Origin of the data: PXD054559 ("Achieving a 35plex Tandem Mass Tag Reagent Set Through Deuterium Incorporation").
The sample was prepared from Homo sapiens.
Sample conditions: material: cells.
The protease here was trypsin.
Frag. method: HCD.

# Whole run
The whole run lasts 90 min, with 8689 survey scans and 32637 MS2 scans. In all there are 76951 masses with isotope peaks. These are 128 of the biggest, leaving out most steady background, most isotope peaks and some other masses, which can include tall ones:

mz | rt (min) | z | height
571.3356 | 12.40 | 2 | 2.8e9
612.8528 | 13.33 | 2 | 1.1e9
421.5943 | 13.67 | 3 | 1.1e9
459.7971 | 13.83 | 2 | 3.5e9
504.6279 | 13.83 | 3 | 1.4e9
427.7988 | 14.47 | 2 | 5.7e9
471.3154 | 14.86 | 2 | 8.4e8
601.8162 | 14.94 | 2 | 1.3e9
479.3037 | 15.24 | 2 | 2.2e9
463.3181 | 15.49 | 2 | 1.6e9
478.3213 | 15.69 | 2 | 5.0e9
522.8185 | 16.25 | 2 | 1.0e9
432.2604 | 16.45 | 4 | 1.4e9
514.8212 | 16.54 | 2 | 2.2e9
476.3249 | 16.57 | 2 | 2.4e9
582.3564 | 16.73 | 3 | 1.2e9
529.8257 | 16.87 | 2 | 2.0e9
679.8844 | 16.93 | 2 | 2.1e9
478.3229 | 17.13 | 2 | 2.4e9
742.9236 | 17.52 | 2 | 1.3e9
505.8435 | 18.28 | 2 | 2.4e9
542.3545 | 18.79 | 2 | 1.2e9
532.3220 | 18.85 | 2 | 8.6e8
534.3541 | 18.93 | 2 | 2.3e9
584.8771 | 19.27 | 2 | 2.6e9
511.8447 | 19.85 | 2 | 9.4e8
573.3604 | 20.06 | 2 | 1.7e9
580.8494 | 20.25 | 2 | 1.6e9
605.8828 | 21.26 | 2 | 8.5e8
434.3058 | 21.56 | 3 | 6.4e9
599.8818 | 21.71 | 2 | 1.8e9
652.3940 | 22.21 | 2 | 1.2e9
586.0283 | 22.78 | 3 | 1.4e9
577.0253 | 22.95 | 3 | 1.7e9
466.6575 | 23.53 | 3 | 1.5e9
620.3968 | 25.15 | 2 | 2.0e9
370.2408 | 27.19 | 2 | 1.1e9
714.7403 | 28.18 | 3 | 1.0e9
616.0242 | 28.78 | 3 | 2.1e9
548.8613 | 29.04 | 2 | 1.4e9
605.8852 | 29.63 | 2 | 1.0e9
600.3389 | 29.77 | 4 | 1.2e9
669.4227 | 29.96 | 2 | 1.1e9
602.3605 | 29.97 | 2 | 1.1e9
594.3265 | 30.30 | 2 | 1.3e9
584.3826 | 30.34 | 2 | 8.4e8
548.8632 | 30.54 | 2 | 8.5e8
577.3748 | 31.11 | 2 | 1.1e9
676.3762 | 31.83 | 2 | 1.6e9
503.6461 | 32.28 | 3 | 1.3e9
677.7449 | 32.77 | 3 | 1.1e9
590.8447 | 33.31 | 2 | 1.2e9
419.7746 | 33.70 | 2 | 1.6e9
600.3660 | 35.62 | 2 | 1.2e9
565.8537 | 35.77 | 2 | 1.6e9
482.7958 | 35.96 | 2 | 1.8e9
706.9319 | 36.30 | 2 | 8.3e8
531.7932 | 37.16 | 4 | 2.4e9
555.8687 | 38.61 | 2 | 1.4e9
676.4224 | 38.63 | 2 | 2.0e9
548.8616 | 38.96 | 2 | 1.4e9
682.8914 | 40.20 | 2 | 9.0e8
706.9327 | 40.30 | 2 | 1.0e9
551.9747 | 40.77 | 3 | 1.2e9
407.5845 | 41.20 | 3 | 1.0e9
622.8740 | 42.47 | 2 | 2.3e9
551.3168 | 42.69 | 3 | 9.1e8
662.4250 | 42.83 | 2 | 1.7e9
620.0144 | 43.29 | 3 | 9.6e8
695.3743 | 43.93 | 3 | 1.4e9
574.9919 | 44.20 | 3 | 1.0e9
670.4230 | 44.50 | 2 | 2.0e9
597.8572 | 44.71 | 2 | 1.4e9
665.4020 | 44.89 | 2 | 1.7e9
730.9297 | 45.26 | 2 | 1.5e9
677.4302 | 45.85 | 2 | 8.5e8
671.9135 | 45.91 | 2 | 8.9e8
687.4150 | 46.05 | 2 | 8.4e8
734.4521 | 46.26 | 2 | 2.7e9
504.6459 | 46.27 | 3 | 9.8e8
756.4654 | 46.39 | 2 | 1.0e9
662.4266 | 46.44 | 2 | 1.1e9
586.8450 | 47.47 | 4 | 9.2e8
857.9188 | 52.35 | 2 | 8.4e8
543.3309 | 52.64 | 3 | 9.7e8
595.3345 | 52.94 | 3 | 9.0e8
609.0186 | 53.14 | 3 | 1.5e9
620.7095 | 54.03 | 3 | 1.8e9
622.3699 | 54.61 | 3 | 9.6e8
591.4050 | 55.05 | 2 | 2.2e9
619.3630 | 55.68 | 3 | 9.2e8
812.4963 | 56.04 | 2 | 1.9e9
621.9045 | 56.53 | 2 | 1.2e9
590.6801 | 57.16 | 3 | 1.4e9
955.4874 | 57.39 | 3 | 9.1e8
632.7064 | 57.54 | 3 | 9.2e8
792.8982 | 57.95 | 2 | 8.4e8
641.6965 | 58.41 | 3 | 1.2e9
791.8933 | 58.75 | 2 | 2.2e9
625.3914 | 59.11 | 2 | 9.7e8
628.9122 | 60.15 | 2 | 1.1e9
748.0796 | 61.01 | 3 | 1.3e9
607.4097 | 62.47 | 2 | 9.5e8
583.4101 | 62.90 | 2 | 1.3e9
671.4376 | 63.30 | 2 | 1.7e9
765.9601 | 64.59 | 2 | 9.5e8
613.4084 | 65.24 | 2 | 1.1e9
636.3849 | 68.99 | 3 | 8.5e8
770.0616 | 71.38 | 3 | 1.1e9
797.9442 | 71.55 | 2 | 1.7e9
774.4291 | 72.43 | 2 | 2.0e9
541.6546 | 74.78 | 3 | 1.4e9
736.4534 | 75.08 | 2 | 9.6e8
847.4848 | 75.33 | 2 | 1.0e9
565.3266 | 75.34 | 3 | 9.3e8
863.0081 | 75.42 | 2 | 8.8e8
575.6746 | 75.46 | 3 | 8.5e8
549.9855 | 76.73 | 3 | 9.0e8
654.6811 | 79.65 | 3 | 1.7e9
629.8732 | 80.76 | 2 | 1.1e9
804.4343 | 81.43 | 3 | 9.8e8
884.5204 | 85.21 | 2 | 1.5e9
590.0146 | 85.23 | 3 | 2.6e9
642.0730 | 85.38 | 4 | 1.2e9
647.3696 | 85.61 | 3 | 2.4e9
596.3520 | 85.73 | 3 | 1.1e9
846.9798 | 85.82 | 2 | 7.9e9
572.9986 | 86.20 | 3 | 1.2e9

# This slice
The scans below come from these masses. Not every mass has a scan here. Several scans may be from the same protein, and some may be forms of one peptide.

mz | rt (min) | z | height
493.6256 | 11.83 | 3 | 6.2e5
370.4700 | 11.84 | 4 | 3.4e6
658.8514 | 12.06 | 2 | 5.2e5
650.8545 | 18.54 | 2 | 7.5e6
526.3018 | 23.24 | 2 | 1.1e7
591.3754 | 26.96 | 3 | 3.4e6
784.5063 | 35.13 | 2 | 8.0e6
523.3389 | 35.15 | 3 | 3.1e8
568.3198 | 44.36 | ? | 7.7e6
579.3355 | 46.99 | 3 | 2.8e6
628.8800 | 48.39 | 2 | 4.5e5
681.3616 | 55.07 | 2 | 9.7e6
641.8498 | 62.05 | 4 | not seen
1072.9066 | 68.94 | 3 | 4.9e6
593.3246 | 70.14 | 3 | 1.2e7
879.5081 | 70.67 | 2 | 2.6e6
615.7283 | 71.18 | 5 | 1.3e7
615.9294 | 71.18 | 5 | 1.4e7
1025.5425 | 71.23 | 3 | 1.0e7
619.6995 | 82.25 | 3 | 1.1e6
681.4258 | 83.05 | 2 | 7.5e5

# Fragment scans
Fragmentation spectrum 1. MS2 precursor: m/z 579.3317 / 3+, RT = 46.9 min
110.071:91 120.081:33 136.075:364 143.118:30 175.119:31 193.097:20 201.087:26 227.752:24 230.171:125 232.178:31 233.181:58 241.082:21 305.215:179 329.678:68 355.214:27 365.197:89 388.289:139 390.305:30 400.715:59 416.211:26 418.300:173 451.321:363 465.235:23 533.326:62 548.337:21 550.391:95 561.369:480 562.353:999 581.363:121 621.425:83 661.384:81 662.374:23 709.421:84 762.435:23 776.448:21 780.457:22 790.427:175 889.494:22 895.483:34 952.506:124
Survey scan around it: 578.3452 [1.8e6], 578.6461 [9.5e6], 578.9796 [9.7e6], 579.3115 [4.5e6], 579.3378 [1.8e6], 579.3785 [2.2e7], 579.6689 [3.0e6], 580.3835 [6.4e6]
Fragment ions:
y1: 451.321
y2: 550.391
y3: 621.425
b1: 418.300
b2: 581.363
b3: 709.421
b4: 780.457
b5: 895.483
b6: 952.506
a1: 390.305
Imm-Y: 136.075
whole tag: 305.215
Possible identities:
1. [TMTpro]-LYQADGYAVK[TMTpro] 99%

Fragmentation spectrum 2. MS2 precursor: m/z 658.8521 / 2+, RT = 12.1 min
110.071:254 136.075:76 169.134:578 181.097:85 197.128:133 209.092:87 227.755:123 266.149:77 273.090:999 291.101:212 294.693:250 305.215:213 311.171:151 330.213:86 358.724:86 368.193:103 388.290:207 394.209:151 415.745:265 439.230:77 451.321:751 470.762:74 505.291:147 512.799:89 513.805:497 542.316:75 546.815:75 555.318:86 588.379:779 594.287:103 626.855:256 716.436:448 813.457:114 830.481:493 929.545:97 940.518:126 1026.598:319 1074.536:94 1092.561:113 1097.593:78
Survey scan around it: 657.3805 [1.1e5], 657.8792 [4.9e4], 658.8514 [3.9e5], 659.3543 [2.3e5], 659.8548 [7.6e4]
Fragment ions:
y1: 451.321
y2: 588.379
y4: 716.436
y4^2: 358.724
y5: 830.481
y5^2: 415.745
y6: 929.545
y7: 1026.598
y7^2: 513.805
b2: 291.101
y5-NH3: 813.457
y7-NH3^2: 505.291
b2-H2O: 273.090
b6-CH4SO: 594.287
precursor-CH4SO^2: 626.855
int(PV-CO): 169.134
int(PV): 197.128
int(PVN): 311.171
int(PVNG): 368.193
int(PVNGA): 439.230
Imm-H: 110.071
whole tag: 305.215
Possible identities:
1. [Acetyl]-TM[Oxidation]PVNGAHK[TMTpro] 99%

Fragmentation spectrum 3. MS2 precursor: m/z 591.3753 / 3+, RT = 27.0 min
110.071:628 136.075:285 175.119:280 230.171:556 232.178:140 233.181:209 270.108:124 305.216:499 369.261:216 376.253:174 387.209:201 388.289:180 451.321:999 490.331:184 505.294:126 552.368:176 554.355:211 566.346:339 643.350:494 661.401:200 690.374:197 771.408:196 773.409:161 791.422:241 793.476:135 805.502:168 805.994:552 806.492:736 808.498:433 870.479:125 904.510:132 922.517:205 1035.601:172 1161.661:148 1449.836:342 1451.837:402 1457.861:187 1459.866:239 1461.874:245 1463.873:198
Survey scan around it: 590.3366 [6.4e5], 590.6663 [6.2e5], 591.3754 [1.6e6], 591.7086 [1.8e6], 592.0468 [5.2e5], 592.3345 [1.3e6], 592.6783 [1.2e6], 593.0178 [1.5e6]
Fragment ions:
y1: 451.321
y2: 566.346
y4: 793.476
y5: 922.517
y6: 1035.601
b1^2: 369.261
b3^2: 490.331
b4^2: 554.355
b6^2: 661.401
y5-H2O: 904.510
whole tag: 305.216
Possible identities:
1. [TMTpro]-K[TMTpro]IEQVDK[TMTpro] 99%

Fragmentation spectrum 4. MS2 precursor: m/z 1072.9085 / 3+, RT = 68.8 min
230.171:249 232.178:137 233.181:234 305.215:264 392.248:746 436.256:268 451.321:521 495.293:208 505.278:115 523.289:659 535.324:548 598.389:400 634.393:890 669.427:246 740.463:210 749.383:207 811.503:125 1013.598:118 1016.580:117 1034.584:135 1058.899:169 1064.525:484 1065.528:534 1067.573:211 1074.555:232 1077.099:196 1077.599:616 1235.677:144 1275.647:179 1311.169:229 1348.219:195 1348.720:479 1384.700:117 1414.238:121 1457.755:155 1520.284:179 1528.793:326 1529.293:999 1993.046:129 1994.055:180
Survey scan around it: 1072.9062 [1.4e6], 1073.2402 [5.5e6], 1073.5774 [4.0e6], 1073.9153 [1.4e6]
Fragment ions: no assignments
Possible identities: unknown

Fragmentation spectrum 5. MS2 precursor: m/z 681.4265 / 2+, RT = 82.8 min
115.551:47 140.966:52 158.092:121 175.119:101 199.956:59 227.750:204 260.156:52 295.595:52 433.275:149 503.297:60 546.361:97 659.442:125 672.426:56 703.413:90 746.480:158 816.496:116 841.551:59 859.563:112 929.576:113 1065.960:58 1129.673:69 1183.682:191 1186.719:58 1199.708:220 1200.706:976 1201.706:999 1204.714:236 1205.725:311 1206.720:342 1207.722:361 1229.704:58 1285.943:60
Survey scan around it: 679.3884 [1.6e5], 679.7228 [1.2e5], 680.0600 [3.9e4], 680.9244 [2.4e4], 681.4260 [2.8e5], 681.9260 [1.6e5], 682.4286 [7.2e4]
Fragment ions:
y1: 175.119
y5: 503.297
y7: 703.413
y8: 816.496
y9: 929.576
b1: 433.275
b2: 546.361
b3: 659.442
b4: 746.480
b5: 859.563
y1-NH3: 158.092
b5-H2O: 841.551
precursor-H2O^2: 672.426
Possible identities:
1. [TMTpro]-QLLSLLSAGR 99%

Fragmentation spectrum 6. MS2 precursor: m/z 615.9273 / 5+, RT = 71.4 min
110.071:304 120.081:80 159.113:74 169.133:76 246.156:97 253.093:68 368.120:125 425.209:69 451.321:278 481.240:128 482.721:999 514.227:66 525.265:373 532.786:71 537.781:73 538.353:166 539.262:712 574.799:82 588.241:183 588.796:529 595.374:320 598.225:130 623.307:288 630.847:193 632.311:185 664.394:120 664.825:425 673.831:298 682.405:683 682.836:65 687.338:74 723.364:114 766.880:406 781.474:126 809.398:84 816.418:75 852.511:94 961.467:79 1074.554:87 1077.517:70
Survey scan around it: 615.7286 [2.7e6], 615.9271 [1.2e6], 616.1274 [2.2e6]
Fragment ions:
y1: 451.321
y2: 538.353
y3: 595.374
y4: 682.405
y5: 781.474
y6: 852.511
b4^2: 425.209
b5^2: 482.721
b6: 1077.517
b6^2: 539.262
b7^2: 588.796
b8^2: 632.311
b9^2: 682.836
y4-H2O: 664.394
b8-H2O^2: 623.307
b9-H2O^2: 673.831
b10-H2O^2: 723.364
b11-H2O^2: 766.880
b12-H2O^2: 816.418
int(HD): 253.093
int(HDD): 368.120
Imm-H: 110.071
Possible identities:
1. [TMTpro]-YEHDDIVSTVSVLSSGTQAVSGSK[TMTpro] via the M+1 peak 80%
2. [TMTpro]-YEHDDIVSTVSVLSSGTQ[Deamidated]AVSGSK[TMTpro] 20%

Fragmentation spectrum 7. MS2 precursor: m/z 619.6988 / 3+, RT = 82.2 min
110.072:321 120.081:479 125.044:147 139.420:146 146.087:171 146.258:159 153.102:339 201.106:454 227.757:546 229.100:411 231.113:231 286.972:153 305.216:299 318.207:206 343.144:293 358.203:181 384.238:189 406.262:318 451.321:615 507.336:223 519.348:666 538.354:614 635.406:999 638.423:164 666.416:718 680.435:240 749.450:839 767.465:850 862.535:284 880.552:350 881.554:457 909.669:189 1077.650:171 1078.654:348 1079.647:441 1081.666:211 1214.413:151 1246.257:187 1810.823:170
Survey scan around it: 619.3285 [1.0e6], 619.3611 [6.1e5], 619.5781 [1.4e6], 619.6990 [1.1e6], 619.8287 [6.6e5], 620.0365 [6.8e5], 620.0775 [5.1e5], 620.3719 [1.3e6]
Fragment ions:
y1: 451.321
y2: 538.354
y3: 635.406
y3^2: 318.207
y4: 749.450
b1: 406.262
b2: 519.348
b3: 666.416
b4: 767.465
b5: 880.552
b5-H2O: 862.535
a3: 638.423
int(PM-CO): 201.106
int(PM): 229.100
int(PMN): 343.144
Imm-F: 120.081
whole tag: 305.216
Possible identities:
1. [TMTpro]-TIFTLPMNPSK[TMTpro] 99%

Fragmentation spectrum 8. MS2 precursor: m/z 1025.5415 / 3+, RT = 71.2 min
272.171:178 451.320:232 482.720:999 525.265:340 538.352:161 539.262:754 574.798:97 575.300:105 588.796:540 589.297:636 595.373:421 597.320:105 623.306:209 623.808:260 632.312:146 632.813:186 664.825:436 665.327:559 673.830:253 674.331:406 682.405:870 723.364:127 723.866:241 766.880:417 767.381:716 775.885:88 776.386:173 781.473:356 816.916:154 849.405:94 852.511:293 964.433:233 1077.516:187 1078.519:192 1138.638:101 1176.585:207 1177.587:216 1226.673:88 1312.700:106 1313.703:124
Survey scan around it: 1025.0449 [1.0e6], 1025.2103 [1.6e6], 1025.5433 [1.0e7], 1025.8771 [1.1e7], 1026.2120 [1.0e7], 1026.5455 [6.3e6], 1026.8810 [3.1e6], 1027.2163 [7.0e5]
Fragment ions:
y1: 451.320
y2: 538.352
y3: 595.373
y4: 682.405
y5: 781.473
y6: 852.511
y9: 1138.638
y11: 1312.700
b2: 597.320
b4: 849.405
b5: 964.433
b5^2: 482.720
b6: 1077.516
b6^2: 539.262
b7: 1176.585
b7^2: 588.796
b8^2: 632.312
b11^2: 775.885
b8-H2O^2: 623.306
b9-H2O^2: 673.830
b10-H2O^2: 723.364
b11-H2O^2: 766.880
b7^2 M+1: 589.297
b8-H2O^2 M+1: 623.808
b8^2 M+1: 632.813
b9-H2O^2 M+1: 674.331
b11-H2O^2 M+1: 767.381
b6 M+1: 1078.519
b7 M+1: 1177.587
y11 M+1: 1313.703
Possible identities:
1. [TMTpro]-YEHDDIVSTVSVLSSGTQAVSGSK[TMTpro] 99%

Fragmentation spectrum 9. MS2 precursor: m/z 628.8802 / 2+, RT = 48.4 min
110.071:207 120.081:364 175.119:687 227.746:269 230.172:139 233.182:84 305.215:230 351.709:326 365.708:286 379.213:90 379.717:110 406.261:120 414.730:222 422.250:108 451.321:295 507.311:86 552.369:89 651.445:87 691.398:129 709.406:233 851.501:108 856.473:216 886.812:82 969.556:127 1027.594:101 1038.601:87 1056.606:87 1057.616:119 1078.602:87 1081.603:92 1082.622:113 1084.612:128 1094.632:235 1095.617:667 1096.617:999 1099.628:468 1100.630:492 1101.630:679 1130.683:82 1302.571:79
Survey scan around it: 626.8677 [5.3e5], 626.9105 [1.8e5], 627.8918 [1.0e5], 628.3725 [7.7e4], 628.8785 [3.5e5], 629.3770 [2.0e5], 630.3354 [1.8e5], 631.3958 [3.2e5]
Fragment ions:
y1: 175.119
y7: 851.501
b1: 406.261
b2: 507.311
b4: 709.406
b5: 856.473
b6: 969.556
b4-H2O: 691.398
Imm-F: 120.081
whole tag: 305.215
Possible identities:
1. [TMTpro]-TTTTFLLR 85%

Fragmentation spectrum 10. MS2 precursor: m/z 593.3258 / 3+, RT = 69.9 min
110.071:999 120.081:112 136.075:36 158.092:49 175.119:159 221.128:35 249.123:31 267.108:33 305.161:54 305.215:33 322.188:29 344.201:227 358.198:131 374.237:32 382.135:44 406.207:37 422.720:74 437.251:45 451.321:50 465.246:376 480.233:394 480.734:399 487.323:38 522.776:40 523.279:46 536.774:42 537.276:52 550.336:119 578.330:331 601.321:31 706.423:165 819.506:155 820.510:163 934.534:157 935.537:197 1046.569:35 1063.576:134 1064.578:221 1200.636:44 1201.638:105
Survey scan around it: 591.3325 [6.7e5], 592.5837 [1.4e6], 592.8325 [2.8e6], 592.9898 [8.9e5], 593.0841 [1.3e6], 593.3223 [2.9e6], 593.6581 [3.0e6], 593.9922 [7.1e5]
Fragment ions:
y1: 175.119
y2: 322.188
y6: 706.423
y7: 819.506
y8: 934.534
y9: 1063.576
y10: 1200.636
b1: 465.246
b2: 578.330
b3^2: 358.198
b4^2: 422.720
b5^2: 480.233
b6^2: 536.774
y1-NH3: 158.092
y2-NH3: 305.161
y3-NH3: 406.207
a1: 437.251
a2: 550.336
int(TF-CO): 221.128
int(TF): 249.123
int(HE): 267.108
int(HED): 382.135
Imm-H: 110.071
Imm-F: 120.081
whole tag: 305.215
b5^2 M+1: 480.734
b6^2 M+1: 537.276
y7 M+1: 820.510
Possible identities:
1. [TMTpro]-C[Carbamidomethyl]IHEDLLGLTFR 99%

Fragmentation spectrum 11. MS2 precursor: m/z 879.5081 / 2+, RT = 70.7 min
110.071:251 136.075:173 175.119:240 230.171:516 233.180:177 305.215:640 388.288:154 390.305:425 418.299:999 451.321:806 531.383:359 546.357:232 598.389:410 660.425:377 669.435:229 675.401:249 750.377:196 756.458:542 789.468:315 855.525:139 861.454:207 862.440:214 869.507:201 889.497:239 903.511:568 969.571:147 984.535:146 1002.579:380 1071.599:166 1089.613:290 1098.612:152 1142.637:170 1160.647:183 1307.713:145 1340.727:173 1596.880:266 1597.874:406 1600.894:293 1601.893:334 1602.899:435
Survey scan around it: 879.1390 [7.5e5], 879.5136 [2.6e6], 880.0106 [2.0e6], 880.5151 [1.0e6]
Fragment ions:
y1: 451.321
y4: 869.507
y5: 984.535
b1: 418.299
b2: 546.357
b3: 675.401
b5: 889.497
b7: 1089.613
b4-H2O: 756.458
b7-H2O: 1071.599
a1: 390.305
whole tag: 305.215
Possible identities:
1. [TMTpro]-LQEVDSLW[Dioxidation]K[TMTpro] 90%

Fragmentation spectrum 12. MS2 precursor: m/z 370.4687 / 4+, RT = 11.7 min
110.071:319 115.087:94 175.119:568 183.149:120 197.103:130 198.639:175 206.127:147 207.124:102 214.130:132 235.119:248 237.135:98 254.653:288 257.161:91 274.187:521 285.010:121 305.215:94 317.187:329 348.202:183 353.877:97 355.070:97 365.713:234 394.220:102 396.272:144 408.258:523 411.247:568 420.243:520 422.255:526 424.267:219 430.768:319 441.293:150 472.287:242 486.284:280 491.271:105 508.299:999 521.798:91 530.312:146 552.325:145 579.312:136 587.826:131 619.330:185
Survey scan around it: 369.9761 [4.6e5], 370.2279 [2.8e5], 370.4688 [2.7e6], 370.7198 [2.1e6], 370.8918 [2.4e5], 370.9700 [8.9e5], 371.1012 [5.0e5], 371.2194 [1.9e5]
Fragment ions:
y1: 175.119
y2: 274.187
y3: 411.247
y3^2: 206.127
y4: 508.299
y4^2: 254.653
y9^2: 530.312
y9^3: 353.877
b1: 420.243
b3^2: 317.187
b4^2: 365.713
b5^2: 422.255
b6^2: 486.284
y2-NH3: 257.161
y3-NH3: 394.220
y4-NH3: 491.271
y5-NH3: 619.330
y9-NH3^2: 521.798
int(PH-CO): 207.124
int(GR): 214.130
int(PH): 235.119
int(HV): 237.135
int(GRPL): 424.267
Imm-H: 110.071
whole tag: 305.215
Possible identities:
1. [TMTpro]-DGRPLQPHVR 99%

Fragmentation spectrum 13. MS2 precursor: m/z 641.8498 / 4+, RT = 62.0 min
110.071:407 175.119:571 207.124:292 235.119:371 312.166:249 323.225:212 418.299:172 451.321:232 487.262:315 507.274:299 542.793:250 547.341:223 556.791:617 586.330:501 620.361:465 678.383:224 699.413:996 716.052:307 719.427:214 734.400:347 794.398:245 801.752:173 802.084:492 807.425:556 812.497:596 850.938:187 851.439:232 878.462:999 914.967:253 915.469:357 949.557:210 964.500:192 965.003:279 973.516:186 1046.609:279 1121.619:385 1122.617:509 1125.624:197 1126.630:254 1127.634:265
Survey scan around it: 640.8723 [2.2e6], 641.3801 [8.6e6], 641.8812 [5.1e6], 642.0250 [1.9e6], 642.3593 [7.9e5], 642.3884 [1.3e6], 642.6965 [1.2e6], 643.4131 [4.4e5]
Fragment ions:
y1: 175.119
y6: 734.400
b2: 507.274
b3: 620.361
b4: 719.427
y13-NH3^2: 794.398
y14-NH3^2: 850.938
y15-NH3^2: 914.967
y16-NH3^2: 964.500
y14-NH3^2 M+1: 851.439
y15-NH3^2 M+1: 915.469
y16-NH3^2 M+1: 965.003
Possible identities:
1. [TMTpro]-DSIVQLC[Carbamidomethyl]TARPERPMAFLR 90%

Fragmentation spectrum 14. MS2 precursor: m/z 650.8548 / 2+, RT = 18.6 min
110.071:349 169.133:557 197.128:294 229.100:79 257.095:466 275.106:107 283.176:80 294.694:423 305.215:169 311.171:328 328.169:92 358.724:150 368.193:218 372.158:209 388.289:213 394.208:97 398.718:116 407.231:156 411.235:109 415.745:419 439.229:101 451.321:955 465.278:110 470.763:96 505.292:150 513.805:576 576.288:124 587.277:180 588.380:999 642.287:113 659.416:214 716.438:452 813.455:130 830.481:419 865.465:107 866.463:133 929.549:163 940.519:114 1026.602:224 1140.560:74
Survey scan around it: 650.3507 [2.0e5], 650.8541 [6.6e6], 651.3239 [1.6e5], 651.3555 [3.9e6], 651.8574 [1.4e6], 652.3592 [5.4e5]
Against scan 2, the neutral mass is about 15.99 Da lighter. The peaks in common include that scan's y2, y4, y4^2, y5, y5^2, y6, y7 and y7^2. Moved by the same mass: scan 2's b2 to 275.106.
Fragment ions:
y1: 451.321
y2: 588.380
y3: 659.416
y4: 716.438
y4^2: 358.724
y5: 830.481
y5^2: 415.745
y6: 929.549
y6^2: 465.278
y7: 1026.602
y7^2: 513.805
b2: 275.106
b3: 372.158
b6: 642.287
y5-NH3: 813.455
y5-NH3^2: 407.231
y7-NH3^2: 505.292
b2-H2O: 257.095
int(PV-CO): 169.133
int(PV): 197.128
int(MP): 229.100
int(PVN): 311.171
int(MPV): 328.169
int(PVNG): 368.193
int(PVNGA): 439.229
int(PVNGAH): 576.288
Imm-H: 110.071
whole tag: 305.215
Possible identities:
1. [Acetyl]-TMPVNGAHK[TMTpro] 99%

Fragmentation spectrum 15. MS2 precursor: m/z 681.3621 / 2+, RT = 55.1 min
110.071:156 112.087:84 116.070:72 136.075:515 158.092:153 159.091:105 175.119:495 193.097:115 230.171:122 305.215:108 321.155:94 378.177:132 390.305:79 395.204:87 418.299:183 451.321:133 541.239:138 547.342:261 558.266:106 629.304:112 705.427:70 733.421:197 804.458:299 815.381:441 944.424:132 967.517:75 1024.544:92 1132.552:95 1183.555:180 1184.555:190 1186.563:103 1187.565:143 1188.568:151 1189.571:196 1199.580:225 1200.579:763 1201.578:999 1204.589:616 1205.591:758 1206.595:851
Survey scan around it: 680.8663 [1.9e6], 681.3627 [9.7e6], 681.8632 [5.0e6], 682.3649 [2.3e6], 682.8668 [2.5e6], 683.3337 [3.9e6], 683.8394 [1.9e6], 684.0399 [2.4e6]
Fragment ions:
y1: 175.119
y3: 395.204
y4: 558.266
y5: 629.304
y6: 815.381
y7: 944.424
b1: 418.299
b2: 547.342
b3: 733.421
b4: 804.458
b5: 967.517
b6: 1024.544
y1-NH3: 158.092
y2-NH3: 321.155
y3-NH3: 378.177
y4-NH3: 541.239
a1: 390.305
a3: 705.427
Imm-R-NH3: 112.087
Imm-Y: 136.075
Imm-W: 159.091
whole tag: 305.215
Possible identities:
1. [TMTpro]-LEWAYGYR 99%

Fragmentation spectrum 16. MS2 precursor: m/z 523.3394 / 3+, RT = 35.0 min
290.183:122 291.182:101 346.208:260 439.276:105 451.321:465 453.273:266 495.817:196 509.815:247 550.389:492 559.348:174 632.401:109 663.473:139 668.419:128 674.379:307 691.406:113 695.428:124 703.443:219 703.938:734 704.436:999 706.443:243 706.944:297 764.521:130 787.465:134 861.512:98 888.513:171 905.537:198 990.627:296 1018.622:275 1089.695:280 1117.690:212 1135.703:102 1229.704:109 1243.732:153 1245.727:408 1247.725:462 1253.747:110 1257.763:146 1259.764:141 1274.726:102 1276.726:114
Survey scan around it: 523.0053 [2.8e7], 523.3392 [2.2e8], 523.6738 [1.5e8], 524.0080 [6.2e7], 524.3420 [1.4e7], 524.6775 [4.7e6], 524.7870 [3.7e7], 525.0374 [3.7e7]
Fragment ions:
y1: 451.321
y2: 550.389
y3: 663.473
y4: 764.521
b3: 691.406
b3^2: 346.208
b5: 905.537
b5^2: 453.273
b6: 1018.622
b6^2: 509.815
b7: 1117.690
b7^2: 559.348
y7-H2O: 1089.695
b3-NH3: 674.379
b4-NH3: 787.465
b5-NH3: 888.513
a6: 990.627
Possible identities:
1. [TMTpro]-RTEITIVK[TMTpro] 99%

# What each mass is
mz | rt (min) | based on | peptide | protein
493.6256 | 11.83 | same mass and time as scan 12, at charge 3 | [TMTpro]-DGRPLQPHVR | EML4
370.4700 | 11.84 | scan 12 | [TMTpro]-DGRPLQPHVR | EML4
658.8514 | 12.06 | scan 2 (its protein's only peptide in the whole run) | [Acetyl]-TM[Oxidation]PVNGAHK[TMTpro] | SHMT1 (rests on one peptide)
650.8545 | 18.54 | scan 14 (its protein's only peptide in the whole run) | [Acetyl]-TMPVNGAHK[TMTpro] | SHMT1 (rests on one peptide)
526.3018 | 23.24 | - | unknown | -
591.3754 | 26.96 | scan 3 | [TMTpro]-K[TMTpro]IEQVDK[TMTpro] | NOP58
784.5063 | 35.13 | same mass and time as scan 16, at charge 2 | [TMTpro]-RTEITIVK[TMTpro] | SEPTIN9
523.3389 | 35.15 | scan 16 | [TMTpro]-RTEITIVK[TMTpro] | SEPTIN9
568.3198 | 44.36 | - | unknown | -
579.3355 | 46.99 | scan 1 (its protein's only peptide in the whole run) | [TMTpro]-LYQADGYAVK[TMTpro] | CLUAP1 (rests on one peptide)
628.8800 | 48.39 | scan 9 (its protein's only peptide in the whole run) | [TMTpro]-TTTTFLLR | DENND3 (rests on one peptide)
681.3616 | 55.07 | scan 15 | [TMTpro]-LEWAYGYR | EML4
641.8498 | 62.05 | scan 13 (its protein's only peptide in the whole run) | [TMTpro]-DSIVQLC[Carbamidomethyl]TARPERPMAFLR | PRKAR1A (rests on one peptide)
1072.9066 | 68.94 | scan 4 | unknown | -
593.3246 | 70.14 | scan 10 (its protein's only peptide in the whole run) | [TMTpro]-C[Carbamidomethyl]IHEDLLGLTFR | TRMT2A (rests on one peptide)
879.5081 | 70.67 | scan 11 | [TMTpro]-LQEVDSLW[Dioxidation]K[TMTpro] | NOP58
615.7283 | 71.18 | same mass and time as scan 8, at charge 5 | [TMTpro]-YEHDDIVSTVSVLSSGTQAVSGSK[TMTpro] | WDR77
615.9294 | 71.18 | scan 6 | [TMTpro]-YEHDDIVSTVSVLSSGTQAVSGSK[TMTpro] via the M+1 peak (uncertain) | WDR77
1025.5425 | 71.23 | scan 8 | [TMTpro]-YEHDDIVSTVSVLSSGTQAVSGSK[TMTpro] | WDR77
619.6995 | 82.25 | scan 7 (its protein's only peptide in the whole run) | [TMTpro]-TIFTLPMNPSK[TMTpro] | ZDHHC2 (rests on one peptide)
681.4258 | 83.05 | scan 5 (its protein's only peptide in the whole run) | [TMTpro]-QLLSLLSAGR | ADAMTS13 (rests on one peptide)

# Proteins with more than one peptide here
- Scans 3 and 11: 2 peptides of Nucleolar protein 58 (NOP58, Q9Y2X3). These scans cover residues 22-30 and 444-450 of its 529 residues.
- Scans 12 and 15: 2 peptides of Echinoderm microtubule-associated protein-like 4 (EML4, Q9HC35). These scans cover residues 261-268 and 335-344 of its 981 residues.